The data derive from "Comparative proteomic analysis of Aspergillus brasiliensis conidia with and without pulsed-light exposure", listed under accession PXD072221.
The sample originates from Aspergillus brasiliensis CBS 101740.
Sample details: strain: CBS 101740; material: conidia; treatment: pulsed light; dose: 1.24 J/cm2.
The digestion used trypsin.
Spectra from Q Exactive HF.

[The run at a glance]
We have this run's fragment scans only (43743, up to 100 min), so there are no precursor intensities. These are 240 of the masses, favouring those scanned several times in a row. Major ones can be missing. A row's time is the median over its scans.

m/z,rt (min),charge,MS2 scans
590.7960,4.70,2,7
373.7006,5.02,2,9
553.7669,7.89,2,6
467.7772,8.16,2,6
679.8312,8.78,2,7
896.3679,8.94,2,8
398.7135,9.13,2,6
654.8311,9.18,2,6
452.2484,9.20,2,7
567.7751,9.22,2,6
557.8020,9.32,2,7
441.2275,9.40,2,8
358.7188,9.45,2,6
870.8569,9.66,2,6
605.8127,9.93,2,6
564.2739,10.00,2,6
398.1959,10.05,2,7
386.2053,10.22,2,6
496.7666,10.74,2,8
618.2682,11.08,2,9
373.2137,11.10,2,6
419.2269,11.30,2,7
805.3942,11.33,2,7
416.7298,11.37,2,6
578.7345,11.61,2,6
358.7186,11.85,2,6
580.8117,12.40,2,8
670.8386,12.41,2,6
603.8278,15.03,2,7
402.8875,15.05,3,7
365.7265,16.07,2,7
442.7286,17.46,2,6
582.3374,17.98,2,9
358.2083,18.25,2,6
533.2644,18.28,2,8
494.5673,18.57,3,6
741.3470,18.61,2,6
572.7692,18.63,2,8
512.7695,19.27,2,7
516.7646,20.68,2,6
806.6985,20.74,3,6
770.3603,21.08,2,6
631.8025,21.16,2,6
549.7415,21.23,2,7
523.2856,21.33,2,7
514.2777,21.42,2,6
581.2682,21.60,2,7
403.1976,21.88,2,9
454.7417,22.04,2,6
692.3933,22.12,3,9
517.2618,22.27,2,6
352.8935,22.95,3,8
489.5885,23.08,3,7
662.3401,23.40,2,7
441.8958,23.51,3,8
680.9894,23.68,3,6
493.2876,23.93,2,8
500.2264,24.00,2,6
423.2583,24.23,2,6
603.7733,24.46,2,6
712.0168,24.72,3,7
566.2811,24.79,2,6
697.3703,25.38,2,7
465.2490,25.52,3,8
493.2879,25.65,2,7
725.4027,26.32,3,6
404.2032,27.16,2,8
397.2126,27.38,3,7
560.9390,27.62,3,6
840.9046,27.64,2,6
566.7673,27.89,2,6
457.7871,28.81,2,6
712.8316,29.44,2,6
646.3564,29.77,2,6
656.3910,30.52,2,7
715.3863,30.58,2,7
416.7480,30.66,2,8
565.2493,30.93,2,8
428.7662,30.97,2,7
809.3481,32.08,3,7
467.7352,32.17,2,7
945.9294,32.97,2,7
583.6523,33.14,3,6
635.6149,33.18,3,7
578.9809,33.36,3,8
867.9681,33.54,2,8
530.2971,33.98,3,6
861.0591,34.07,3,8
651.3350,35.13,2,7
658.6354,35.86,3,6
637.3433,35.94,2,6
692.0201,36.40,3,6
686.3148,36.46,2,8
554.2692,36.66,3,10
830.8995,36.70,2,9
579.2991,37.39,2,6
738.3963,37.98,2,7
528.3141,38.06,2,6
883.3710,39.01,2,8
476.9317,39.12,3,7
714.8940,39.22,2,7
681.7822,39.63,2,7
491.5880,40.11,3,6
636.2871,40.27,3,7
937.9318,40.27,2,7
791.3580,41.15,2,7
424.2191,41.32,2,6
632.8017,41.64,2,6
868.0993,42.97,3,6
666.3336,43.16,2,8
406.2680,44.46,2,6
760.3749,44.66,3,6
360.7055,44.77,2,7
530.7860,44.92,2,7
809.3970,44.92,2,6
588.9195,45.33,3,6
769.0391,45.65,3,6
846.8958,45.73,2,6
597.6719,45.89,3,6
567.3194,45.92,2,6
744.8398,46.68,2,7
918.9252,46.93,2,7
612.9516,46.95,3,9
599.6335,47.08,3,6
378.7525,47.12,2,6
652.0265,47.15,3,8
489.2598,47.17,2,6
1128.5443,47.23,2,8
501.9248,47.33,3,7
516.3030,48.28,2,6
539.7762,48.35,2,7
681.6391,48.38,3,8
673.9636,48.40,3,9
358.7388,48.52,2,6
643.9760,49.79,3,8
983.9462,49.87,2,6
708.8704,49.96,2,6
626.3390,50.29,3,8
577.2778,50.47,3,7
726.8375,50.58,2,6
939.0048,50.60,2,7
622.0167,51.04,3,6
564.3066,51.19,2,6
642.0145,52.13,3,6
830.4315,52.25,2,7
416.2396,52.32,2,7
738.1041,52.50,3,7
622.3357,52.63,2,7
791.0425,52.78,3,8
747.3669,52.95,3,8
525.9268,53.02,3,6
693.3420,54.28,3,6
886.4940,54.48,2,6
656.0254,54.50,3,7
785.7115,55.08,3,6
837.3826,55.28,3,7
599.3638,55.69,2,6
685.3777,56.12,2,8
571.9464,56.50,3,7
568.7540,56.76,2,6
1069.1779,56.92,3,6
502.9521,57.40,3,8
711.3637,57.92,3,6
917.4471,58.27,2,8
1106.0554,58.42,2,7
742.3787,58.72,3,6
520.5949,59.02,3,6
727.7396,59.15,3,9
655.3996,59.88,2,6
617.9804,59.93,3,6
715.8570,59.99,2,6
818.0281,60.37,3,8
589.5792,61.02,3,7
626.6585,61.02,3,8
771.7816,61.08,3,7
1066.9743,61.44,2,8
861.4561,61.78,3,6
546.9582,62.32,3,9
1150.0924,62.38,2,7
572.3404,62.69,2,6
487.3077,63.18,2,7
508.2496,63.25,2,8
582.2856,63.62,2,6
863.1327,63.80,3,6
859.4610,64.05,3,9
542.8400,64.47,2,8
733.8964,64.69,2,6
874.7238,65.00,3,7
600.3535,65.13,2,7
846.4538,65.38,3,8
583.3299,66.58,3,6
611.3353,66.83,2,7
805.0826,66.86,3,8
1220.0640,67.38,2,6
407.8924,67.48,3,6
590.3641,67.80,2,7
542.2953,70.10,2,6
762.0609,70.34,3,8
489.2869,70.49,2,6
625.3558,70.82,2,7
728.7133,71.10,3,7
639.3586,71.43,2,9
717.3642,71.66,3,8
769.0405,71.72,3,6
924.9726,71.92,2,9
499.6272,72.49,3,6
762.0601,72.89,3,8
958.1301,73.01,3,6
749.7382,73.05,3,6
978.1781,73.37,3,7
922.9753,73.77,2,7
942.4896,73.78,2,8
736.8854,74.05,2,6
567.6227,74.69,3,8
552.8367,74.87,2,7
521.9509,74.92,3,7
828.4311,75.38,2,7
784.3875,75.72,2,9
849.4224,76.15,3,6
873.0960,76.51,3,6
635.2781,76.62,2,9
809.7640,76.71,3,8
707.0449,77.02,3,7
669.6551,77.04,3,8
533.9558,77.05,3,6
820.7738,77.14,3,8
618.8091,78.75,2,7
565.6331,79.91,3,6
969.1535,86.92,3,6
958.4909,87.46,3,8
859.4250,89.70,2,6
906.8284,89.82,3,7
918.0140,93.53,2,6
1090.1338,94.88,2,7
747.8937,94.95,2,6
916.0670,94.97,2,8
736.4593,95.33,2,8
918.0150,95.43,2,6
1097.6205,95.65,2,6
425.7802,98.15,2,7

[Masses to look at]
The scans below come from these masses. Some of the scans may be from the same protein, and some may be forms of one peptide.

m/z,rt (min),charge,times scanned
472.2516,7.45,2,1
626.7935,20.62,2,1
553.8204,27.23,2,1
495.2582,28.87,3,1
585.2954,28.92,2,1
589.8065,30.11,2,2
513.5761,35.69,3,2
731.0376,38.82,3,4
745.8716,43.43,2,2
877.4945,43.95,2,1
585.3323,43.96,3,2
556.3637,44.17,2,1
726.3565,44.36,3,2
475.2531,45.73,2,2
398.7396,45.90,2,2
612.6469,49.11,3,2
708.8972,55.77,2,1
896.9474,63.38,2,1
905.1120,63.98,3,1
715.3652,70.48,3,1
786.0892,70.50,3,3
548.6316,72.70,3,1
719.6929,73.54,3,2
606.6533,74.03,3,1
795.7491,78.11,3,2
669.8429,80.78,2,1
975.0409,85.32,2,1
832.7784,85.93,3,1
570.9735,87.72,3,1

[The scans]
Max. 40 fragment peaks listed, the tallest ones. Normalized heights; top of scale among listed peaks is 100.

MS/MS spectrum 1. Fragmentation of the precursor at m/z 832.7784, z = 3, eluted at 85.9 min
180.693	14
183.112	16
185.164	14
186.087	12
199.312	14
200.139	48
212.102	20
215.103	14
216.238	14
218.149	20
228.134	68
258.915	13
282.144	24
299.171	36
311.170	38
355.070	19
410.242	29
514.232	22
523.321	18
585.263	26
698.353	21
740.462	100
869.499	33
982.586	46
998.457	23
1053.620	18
Matched peaks:
int(AN): 186.087
a2: 200.139
int(PN): 212.102
y2: 218.149
b2: 228.134
b3-NH3: 282.144
b3: 299.171
int(PNV): 311.170
int(PNVVI): 523.321
int(PTWEA): 585.263
y7: 740.462
y8: 869.499
y9: 982.586
y10: 1053.620
Possible peptides:
1. NLAPTWEALANDFALEPNVVIAK [90%]

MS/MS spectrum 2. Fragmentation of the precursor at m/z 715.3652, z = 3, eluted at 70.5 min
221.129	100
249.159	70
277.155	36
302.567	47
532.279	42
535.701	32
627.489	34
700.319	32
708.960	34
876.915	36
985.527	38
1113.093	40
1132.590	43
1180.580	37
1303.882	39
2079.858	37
Matched peaks:
a2: 249.159
b2: 277.155
y15^2: 876.915
y8: 985.527
y9: 1132.590
Possible peptides:
1. IYISGDTLM[Oxidation]FDDLKEIPR as its M+2 isotope [60%]

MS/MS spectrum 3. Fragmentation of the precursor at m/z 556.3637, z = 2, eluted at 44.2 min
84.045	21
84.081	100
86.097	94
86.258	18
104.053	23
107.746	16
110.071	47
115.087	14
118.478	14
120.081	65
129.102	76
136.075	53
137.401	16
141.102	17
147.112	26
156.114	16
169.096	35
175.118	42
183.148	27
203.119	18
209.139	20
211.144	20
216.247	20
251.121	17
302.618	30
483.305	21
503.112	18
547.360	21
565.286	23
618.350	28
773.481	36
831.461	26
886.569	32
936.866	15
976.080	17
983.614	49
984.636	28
Matched peaks:
imm K-NH3: 84.081
imm L/I: 86.097
y1: 175.118
y9-H2O^2: 483.305
precursor-H2O^2: 547.360
y7: 773.481
y8: 886.569
y9: 983.614
Possible peptides:
1. KPLTGLLTLR [90%]

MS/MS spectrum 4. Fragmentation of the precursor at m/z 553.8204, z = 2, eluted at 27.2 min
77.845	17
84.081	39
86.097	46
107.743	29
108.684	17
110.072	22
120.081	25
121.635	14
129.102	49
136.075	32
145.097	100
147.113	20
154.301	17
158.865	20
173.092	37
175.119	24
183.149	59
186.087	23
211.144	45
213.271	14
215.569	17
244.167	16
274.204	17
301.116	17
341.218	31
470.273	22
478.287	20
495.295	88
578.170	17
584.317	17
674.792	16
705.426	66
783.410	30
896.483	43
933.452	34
Matched peaks:
imm L/I: 86.097
y1: 175.119
a2: 183.149
b2: 211.144
y4: 470.273
y5: 584.317
y7: 783.410
Possible peptides:
1. PLLAQNPTPR [99%]
Another precursor seems to contribute: ANDTPLPGPPK [z=2] - y1 147.113, b2 186.087, y2 244.167, b3 301.116, y3 341.218, y5 495.295, y7 705.426

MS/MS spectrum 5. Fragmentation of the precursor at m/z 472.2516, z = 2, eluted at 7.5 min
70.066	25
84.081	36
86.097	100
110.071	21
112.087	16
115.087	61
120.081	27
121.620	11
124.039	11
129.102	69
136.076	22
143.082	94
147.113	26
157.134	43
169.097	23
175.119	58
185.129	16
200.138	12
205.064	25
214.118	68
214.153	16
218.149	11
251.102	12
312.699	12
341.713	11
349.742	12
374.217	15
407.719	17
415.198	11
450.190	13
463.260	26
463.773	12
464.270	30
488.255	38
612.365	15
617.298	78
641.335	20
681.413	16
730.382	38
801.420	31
Matched peaks:
imm L/I: 86.097
imm R-NH3: 112.087
a2: 115.087
b2: 143.082
int(AL-CO): 157.134
y1: 175.119
int(AL): 185.129
b3: 214.118
y3: 374.217
y4: 488.255
y5: 617.298
y6: 730.382
y7: 801.420
Possible peptides:
1. AAALENAQR [99%]

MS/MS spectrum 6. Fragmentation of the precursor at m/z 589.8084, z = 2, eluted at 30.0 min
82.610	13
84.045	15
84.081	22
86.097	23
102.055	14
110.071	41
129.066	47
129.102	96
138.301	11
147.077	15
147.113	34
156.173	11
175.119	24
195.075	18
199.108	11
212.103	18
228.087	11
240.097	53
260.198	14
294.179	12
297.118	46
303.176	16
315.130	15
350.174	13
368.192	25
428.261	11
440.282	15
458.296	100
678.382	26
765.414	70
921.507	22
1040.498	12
Matched peaks:
imm E-H2O: 84.045
imm K-NH3: 84.081
imm L/I: 86.097
a1: 102.055
y1-H2O: 129.102
y1: 147.113
int(PT): 199.108
b2-H2O: 240.097
y2: 260.198
b3-H2O: 297.118
b3: 315.130
y4-H2O: 440.282
y4: 458.296
y6: 678.382
y7: 765.414
y9: 921.507
Possible peptides:
1. EQGVSGYPTIK [95%]

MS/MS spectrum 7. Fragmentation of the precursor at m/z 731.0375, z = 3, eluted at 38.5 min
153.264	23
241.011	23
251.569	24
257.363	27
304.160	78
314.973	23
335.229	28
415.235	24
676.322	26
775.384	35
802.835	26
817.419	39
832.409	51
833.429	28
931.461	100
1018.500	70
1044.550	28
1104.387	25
Matched peaks:
y2: 304.160
y5: 676.322
y6: 775.384
b7: 817.419
y7: 832.409
b8: 931.461
y9: 1018.500
b9: 1044.550
Possible peptides:
1. RPYTEGLNLESVGVEKDER [90%]

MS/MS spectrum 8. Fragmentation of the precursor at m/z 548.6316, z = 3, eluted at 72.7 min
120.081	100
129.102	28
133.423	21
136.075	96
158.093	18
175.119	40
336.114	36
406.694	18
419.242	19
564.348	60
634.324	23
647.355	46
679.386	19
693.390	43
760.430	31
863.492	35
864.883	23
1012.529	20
Matched peaks:
imm F: 120.081
imm Y: 136.075
y1-NH3: 158.093
y1: 175.119
y4: 564.348
b5: 634.324
y5: 693.390
y7: 863.492
Possible peptides:
1. KVYDQFGLEYLLR [90%]

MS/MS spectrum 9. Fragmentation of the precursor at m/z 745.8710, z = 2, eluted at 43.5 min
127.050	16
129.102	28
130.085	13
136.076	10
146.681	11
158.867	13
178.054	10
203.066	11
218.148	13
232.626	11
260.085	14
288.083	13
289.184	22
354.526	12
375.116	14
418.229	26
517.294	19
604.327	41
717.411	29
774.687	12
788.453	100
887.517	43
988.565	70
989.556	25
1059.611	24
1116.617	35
Matched peaks:
y1-H2O: 129.102
y1-NH3: 130.085
int(DS): 203.066
y2: 218.148
a3: 260.085
b3: 288.083
y3: 289.184
b4: 375.116
y4: 418.229
y5: 517.294
y6: 604.327
y7: 717.411
y8: 788.453
y9: 887.517
y10: 988.565
y11: 1059.611
y12: 1116.617
Possible peptides:
1. GDDSGATVALSVEAAK [99%]

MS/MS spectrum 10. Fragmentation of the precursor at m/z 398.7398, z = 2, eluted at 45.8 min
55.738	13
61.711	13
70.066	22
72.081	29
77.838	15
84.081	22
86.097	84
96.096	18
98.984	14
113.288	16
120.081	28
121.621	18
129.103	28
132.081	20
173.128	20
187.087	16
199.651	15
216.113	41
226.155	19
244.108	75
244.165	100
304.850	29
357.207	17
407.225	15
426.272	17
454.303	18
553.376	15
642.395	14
Matched peaks:
imm P: 70.066
imm V: 72.081
imm K-NH3: 84.081
imm L/I: 86.097
y1-H2O: 129.103
a2: 216.113
y2-H2O: 226.155
b2: 244.108
y2: 244.165
y4: 454.303
y5: 553.376
Possible peptides:
1. GWVPLPK [95%]

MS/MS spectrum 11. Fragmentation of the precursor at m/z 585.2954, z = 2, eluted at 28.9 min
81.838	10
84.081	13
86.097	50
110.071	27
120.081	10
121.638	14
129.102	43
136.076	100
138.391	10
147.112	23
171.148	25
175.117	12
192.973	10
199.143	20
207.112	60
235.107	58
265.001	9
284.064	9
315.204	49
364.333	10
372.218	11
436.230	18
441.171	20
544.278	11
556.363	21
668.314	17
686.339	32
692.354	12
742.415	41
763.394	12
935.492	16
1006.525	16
Matched peaks:
imm K-NH3: 84.081
imm F: 120.081
y1-H2O: 129.102
imm Y: 136.076
y1: 147.112
a2: 207.112
b2: 235.107
y3: 315.204
y6: 692.354
y7: 763.394
y9: 935.492
y10: 1006.525
Possible peptides:
1. YAATATFEPAK [99%]

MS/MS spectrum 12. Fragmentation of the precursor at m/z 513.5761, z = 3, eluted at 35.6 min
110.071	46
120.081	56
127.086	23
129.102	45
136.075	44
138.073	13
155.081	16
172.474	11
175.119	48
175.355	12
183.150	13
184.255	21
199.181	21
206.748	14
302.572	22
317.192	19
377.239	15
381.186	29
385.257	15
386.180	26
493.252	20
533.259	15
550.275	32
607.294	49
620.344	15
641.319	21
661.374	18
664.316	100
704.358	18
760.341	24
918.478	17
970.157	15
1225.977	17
Matched peaks:
imm H: 110.071
imm F: 120.081
int(GP-CO): 127.086
int(GP): 155.081
y1: 175.119
y9^2: 381.186
b3: 386.180
y5: 493.252
b4: 533.259
y6: 550.275
y7: 607.294
y8: 664.316
b7-H2O: 760.341
Possible peptides:
1. TFHFSTGPGGGGGGFR [99%]

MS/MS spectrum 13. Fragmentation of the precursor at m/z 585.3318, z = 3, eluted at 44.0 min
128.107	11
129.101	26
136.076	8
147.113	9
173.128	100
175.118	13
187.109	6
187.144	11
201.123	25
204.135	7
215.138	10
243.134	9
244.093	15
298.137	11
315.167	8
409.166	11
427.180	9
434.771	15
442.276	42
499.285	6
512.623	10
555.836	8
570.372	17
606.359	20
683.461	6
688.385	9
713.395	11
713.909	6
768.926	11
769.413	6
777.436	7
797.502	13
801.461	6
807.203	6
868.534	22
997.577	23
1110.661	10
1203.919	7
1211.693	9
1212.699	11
Matched peaks:
a2: 173.128
y1: 175.118
int(TL-CO): 187.144
b2: 201.123
int(TL): 215.138
int(LE): 243.134
int(QD): 244.093
b4-NH3: 427.180
y8^2: 434.771
y4: 442.276
y10^2: 555.836
y5: 570.372
y11^2: 606.359
y6: 683.461
y14-NH3^2: 768.926
y14^2: 777.436
y7: 797.502
y8: 868.534
y9: 997.577
y10: 1110.661
Possible peptides:
1. TVQDVTLEANIKPGLR [99%]

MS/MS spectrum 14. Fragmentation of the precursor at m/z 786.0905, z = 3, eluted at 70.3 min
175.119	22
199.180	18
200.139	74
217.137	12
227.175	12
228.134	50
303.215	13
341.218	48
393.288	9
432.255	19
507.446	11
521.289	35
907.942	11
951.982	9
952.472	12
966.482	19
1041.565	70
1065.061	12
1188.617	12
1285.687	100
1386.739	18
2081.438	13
Matched peaks:
y1: 175.119
int(IL-CO): 199.180
a2: 200.139
int(IL): 227.175
b2: 228.134
y2: 303.215
b3: 341.218
y3: 432.255
y9^2: 521.289
y17-NH3^2: 907.942
y18^2: 951.982
y9: 1041.565
y20^2: 1065.061
y11: 1285.687
y12: 1386.739
Possible peptides:
1. NILIATGSEATPFPGLNIDEKR [90%]

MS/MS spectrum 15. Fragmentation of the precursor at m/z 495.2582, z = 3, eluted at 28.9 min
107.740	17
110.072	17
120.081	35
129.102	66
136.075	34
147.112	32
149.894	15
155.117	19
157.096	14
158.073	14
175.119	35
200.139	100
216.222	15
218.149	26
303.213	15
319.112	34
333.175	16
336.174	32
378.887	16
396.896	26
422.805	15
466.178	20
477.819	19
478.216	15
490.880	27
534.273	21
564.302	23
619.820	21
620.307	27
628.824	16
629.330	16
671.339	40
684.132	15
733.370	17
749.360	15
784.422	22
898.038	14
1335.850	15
Matched peaks:
imm H: 110.072
y1: 175.119
a2: 200.139
y2: 303.213
y5^2: 336.174
y9^2: 564.302
y10-H2O^2: 619.820
y10-NH3^2: 620.307
y10^2: 628.824
y10^2 13C: 629.330
y5: 671.339
y6: 784.422
Possible peptides:
1. NIETELIHAC[Carbamidomethyl]KR [90%]

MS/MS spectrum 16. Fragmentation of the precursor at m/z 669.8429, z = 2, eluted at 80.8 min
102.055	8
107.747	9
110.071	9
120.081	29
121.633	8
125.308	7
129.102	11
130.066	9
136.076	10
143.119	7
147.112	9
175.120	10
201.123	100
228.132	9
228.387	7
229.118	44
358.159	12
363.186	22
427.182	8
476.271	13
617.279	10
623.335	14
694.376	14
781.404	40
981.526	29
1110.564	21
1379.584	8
Matched peaks:
imm E: 102.055
imm F: 120.081
y1-H2O: 129.102
y1: 147.112
a2: 201.123
b2: 229.118
b3: 358.159
y3: 363.186
b4-H2O: 427.182
y4: 476.271
y5: 623.335
y6: 694.376
y7: 781.404
y9: 981.526
y10: 1110.564
Possible peptides:
1. DLESLSAFISEK [99%]

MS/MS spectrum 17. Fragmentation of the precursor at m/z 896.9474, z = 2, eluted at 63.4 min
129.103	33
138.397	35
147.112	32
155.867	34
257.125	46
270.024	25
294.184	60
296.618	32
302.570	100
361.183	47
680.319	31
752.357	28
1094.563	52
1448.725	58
Matched peaks:
y1-H2O: 129.103
y1: 147.112
b3: 257.125
y2: 294.184
y10: 1094.563
y13: 1448.725
Possible peptides:
1. QGASPEQASALEESIFK as its M+1 isotope [90%]

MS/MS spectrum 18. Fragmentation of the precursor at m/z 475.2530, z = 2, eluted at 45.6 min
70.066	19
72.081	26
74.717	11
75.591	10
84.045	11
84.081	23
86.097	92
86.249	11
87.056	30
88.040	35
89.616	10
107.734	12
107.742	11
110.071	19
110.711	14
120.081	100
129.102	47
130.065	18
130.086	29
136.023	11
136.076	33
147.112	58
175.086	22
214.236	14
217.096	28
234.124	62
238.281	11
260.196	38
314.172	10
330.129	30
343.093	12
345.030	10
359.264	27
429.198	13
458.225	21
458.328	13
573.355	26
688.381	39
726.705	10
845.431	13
Matched peaks:
imm V: 72.081
imm K-NH3: 84.081
imm L/I: 86.097
a1: 87.056
imm D: 88.040
imm F: 120.081
y1-H2O: 129.102
y1-NH3: 130.086
y1: 147.112
a2: 234.124
y2: 260.196
int(DDV): 330.129
y3: 359.264
int(DDVV): 429.198
y4: 458.328
y5: 573.355
y6: 688.381
Possible peptides:
1. NFDDVVLK [98%]

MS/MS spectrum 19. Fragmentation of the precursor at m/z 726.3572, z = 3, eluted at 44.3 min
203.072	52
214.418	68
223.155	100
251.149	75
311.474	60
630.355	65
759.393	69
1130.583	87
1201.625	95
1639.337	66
Matched peaks:
a2: 223.155
b2: 251.149
y6: 630.355
y7: 759.393
y10: 1130.583
y11: 1201.625
Possible peptides:
1. HIDTAQFYANEKEVGDAIR [90%]

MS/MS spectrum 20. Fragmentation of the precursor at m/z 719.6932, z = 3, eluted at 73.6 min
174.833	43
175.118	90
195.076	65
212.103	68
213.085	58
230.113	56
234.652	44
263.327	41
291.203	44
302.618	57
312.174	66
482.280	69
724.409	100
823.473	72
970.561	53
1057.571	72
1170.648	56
Matched peaks:
y1: 175.118
int(TQ-H2O): 212.103
b2-H2O: 213.085
int(TQ): 230.113
y2: 312.174
y4: 482.280
y6: 724.409
y7: 823.473
y9: 1057.571
y10: 1170.648
Possible peptides:
1. [Acetyl]-STQNSNAQNLSFVLEGIHR [90%]

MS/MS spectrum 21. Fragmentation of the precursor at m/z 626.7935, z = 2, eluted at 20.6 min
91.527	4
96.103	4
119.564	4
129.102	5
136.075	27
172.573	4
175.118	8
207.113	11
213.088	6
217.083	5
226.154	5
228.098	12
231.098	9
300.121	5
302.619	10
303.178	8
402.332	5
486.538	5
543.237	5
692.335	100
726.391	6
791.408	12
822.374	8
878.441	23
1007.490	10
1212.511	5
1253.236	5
Matched peaks:
imm Y: 136.075
y1: 175.118
int(TE-H2O): 213.088
int(ES): 217.083
b3-H2O: 228.098
int(TE): 231.098
y3: 303.178
b6-H2O: 543.237
y6: 692.335
y7: 791.408
y8: 878.441
y9: 1007.490
Possible peptides:
1. GSTESVPYEGAR [99%]

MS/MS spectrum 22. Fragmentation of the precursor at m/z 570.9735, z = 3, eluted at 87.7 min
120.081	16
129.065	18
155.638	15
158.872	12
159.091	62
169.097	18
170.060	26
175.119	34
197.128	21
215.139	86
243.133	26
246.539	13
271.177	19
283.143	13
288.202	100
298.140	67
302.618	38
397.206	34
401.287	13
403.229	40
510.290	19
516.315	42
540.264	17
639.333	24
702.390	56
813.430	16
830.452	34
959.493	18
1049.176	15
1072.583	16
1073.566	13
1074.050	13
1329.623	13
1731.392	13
Matched peaks:
imm W: 159.091
int(PA): 169.097
y1: 175.119
a2: 215.139
b2: 243.133
y2-NH3: 271.177
y2: 288.202
int(PAE): 298.140
int(PAEV): 397.206
y3: 403.229
int(PAEVL): 510.290
y4: 516.315
b5: 540.264
b6: 639.333
y5: 702.390
y6-NH3: 813.430
y6: 830.452
y7: 959.493
y8: 1072.583
Possible peptides:
1. EIPAEVLEQWLDLR [99%]

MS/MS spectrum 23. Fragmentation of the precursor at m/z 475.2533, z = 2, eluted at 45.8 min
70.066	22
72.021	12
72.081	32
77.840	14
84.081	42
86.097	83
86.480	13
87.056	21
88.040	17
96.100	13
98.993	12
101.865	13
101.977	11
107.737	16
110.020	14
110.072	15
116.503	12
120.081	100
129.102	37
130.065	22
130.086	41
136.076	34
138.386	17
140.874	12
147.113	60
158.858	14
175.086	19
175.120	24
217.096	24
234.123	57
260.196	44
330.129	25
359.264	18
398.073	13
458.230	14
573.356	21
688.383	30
The same precursor as scan 18 and at about the same time. Shared peaks include that scan's y1, y2, y3, y5 and y6.
Matched peaks:
imm V: 72.081
imm K-NH3: 84.081
imm L/I: 86.097
a1: 87.056
imm D: 88.040
imm F: 120.081
y1-H2O: 129.102
y1-NH3: 130.086
y1: 147.113
a2: 234.123
y2: 260.196
int(DDV): 330.129
y3: 359.264
y5: 573.356
y6: 688.383
Possible peptides:
1. NFDDVVLK [85%]

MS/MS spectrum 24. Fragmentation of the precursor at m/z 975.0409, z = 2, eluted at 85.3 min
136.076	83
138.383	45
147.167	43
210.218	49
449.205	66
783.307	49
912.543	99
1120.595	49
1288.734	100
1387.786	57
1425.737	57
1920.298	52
Matched peaks:
imm Y: 136.076
b4: 449.205
y10: 912.543
y13: 1288.734
y14: 1387.786
Possible peptides:
1. YGIDIVVYNPLAGGLLSGK [60%]

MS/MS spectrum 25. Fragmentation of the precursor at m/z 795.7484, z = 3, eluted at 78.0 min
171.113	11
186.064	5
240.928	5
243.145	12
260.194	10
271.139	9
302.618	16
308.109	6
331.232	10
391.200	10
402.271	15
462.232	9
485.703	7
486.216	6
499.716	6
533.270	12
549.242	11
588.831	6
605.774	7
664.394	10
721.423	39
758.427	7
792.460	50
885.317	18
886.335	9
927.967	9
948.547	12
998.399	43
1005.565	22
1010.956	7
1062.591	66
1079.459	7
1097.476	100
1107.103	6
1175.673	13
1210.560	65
Matched peaks:
int(IG): 171.113
y2: 260.194
int(GGGV): 271.139
y3: 331.232
y4: 402.271
b9^2: 499.716
b10^2: 549.242
b11^2: 605.774
y6: 664.394
y7: 721.423
y8: 792.460
b8: 885.317
y10: 948.547
b9: 998.399
y11: 1005.565
y12: 1062.591
b10-H2O: 1079.459
b10: 1097.476
y13: 1175.673
b11: 1210.560
Possible peptides:
1. ASESEEHDLVIIGGGVAGYVAAIK [99%]

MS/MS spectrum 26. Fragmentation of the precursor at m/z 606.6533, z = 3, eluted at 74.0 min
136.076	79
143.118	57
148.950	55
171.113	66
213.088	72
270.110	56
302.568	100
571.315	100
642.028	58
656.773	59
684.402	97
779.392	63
Matched peaks:
imm Y: 136.076
a2: 143.118
b2: 171.113
int(PD): 213.088
int(GPD): 270.110
y5: 571.315
y6: 684.402
Possible peptides:
1. IGGPDGYVDLFLIHSSK [60%]

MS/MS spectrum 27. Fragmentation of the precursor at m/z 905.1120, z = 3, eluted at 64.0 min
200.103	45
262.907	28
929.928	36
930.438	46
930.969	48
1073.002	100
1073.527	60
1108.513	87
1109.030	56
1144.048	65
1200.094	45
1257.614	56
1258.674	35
Matched peaks:
b2: 200.103
y15^2: 930.438
y18^2: 1073.002
y19^2: 1108.513
y20^2: 1144.048
y22^2: 1257.614
Possible peptides:
1. AQVQAAGLDGEVVYLDRGEEYQFR [60%]

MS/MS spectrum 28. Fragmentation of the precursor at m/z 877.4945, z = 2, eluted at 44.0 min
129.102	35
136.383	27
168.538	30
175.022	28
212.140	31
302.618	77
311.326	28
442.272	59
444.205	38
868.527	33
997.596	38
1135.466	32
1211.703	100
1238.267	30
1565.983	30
Matched peaks:
y4: 442.272
b4: 444.205
y8: 868.527
y11: 1211.703
Possible peptides:
1. TVQDVTLEANIKPGLR [90%]

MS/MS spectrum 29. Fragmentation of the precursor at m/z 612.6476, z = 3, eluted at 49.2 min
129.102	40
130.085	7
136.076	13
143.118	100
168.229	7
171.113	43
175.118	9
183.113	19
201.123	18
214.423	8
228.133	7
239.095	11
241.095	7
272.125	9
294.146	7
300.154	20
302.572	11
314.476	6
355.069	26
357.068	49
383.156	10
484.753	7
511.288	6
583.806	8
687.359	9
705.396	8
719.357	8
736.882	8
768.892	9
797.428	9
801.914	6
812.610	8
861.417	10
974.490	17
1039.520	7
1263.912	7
Matched peaks:
y1-H2O: 129.102
y1-NH3: 130.085
a2: 143.118
b2: 171.113
int(VGD): 272.125
y2: 294.146
b3: 300.154
y9^2: 583.806
y12-CH4SO^2: 687.359
y12^2: 719.357
y13^2: 768.892
y7-CH4SO: 861.417
Possible peptides:
1. GIEVGDVKLNLEQM[Oxidation]M[Oxidation]K [90%]

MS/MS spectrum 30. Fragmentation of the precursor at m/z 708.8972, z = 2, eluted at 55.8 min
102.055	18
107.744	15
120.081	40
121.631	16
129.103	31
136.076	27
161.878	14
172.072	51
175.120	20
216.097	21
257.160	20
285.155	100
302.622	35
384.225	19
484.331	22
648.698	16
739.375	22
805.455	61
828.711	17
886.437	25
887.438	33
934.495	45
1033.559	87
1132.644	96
Matched peaks:
imm E: 102.055
imm Y: 136.076
b2: 172.072
y1: 175.120
a3: 257.160
b3: 285.155
b4: 384.225
y4: 484.331
y7: 805.455
y8: 934.495
y9: 1033.559
y10: 1132.644
Possible peptides:
1. NGIVVESYAPIVR [99%]

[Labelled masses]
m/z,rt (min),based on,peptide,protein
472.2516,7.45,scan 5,AAALENAQR,D-xylulose reductase (A0A1L9U4M9)
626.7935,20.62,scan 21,GSTESVPYEGAR,protein disulfide-isomerase (A0A1L9U943)
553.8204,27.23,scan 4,PLLAQNPTPR,NADP-dependent oxidoreductase domain-containing protein (A0A1L9UPB6)
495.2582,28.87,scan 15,NIETELIHAC[Carbamidomethyl]KR,NADP-dependent oxidoreductase domain-containing protein (A0A1L9UPB6)
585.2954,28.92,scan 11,YAATATFEPAK,D-xylulose reductase (A0A1L9U4M9)
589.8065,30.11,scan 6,EQGVSGYPTIK,protein disulfide-isomerase (A0A1L9U943)
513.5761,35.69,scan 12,TFHFSTGPGGGGGGFR,J domain-containing protein (A0A1L9UAE6)
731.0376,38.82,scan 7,RPYTEGLNLESVGVEKDER,Dihydrolipoyl dehydrogenase (A0A1L9UMB4)
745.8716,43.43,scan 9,GDDSGATVALSVEAAK,Dihydrolipoyl dehydrogenase (A0A1L9UMB4)
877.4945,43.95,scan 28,TVQDVTLEANIKPGLR,J domain-containing protein (A0A1L9UAE6)
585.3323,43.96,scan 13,TVQDVTLEANIKPGLR,J domain-containing protein (A0A1L9UAE6)
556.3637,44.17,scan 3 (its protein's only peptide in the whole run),KPLTGLLTLR,protein kinase C (A0A1L9U914) (rests on one peptide)
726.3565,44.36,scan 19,HIDTAQFYANEKEVGDAIR,D-xylose reductase [NAD(P)H] (A0A1L9U8C0)
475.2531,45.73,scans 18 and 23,NFDDVVLK,protein disulfide-isomerase (A0A1L9U943)
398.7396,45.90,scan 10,GWVPLPK,D-xylose reductase [NAD(P)H] (A0A1L9U8C0)
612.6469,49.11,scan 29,GIEVGDVKLNLEQM[Oxidation]M[Oxidation]K,Dihydrolipoyl dehydrogenase (A0A1L9UMB4)
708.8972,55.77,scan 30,NGIVVESYAPIVR,D-xylose reductase [NAD(P)H] (A0A1L9U8C0)
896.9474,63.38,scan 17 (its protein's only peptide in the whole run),QGASPEQASALEESIFK as its M+1 isotope,GOLD domain-containing protein (A0A1L9UCM1) (rests on one peptide)
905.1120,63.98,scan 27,AQVQAAGLDGEVVYLDRGEEYQFR (uncertain),"Metallo-beta-lactamase domain-containing protein (A0A1L9UQM5), if the peptide is right"
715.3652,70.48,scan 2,IYISGDTLM[Oxidation]FDDLKEIPR as its M+2 isotope (uncertain),"Metallo-beta-lactamase domain-containing protein (A0A1L9UQM5), if the peptide is right"
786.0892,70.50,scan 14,NILIATGSEATPFPGLNIDEKR,Dihydrolipoyl dehydrogenase (A0A1L9UMB4)
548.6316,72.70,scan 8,KVYDQFGLEYLLR,J domain-containing protein (A0A1L9UAE6)
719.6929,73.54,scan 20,[Acetyl]-STQNSNAQNLSFVLEGIHR,D-xylulose reductase (A0A1L9U4M9)
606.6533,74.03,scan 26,IGGPDGYVDLFLIHSSK (uncertain),"D-xylose reductase [NAD(P)H] (A0A1L9U8C0), if the peptide is right"
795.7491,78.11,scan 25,ASESEEHDLVIIGGGVAGYVAAIK,Dihydrolipoyl dehydrogenase (A0A1L9UMB4)
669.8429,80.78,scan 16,DLESLSAFISEK,protein disulfide-isomerase (A0A1L9U943)
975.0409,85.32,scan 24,YGIDIVVYNPLAGGLLSGK (uncertain),"NADP-dependent oxidoreductase domain-containing protein (A0A1L9UPB6), if the peptide is right"
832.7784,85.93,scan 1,NLAPTWEALANDFALEPNVVIAK,protein disulfide-isomerase (A0A1L9U943)
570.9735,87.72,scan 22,EIPAEVLEQWLDLR,Eukaryotic translation initiation factor 3 subunit K (A0A1L9UJZ5)

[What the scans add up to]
- Scans 1, 6, 16, 18, 21 and 23: 5 peptides of protein disulfide-isomerase (ASPBRDRAFT_58245, A0A1L9U943). These scans cover residues 28-35, 116-127, 174-196, 210-220 and 225-236 of its 360 residues.
- Scans 4 and 15: 2 peptides of NADP-dependent oxidoreductase domain-containing protein (ASPBRDRAFT_28791, A0A1L9UPB6). These scans cover residues 2-11 and 181-192 of its 350 residues. Scan 24 may belong here too.
- Scans 5, 11 and 20: 3 peptides of D-xylulose reductase (ASPBRDRAFT_137884, A0A1L9U4M9). These scans cover residues 2-20 and 218-237 of its 358 residues.
- Scans 7, 9, 14, 25 and 29: 5 peptides of Dihydrolipoyl dehydrogenase (ASPBRDRAFT_195411, A0A1L9UMB4). These scans cover residues 44-67, 117-132, 185-206, 288-303 and 322-340 of its 514 residues.
- Scans 8, 12, 13 and 28: 3 peptides of J domain-containing protein (ASPBRDRAFT_33243, A0A1L9UAE6). These scans cover residues 65-77, 118-133 and 237-252 of its 377 residues.
- Scans 10, 19 and 30: 3 peptides of D-xylose reductase [NAD(P)H] (ASPBRDRAFT_78137, A0A1L9U8C0). These scans cover residues 49-67, 189-201 and 233-239 of its 283 residues. Scan 26 may belong here too.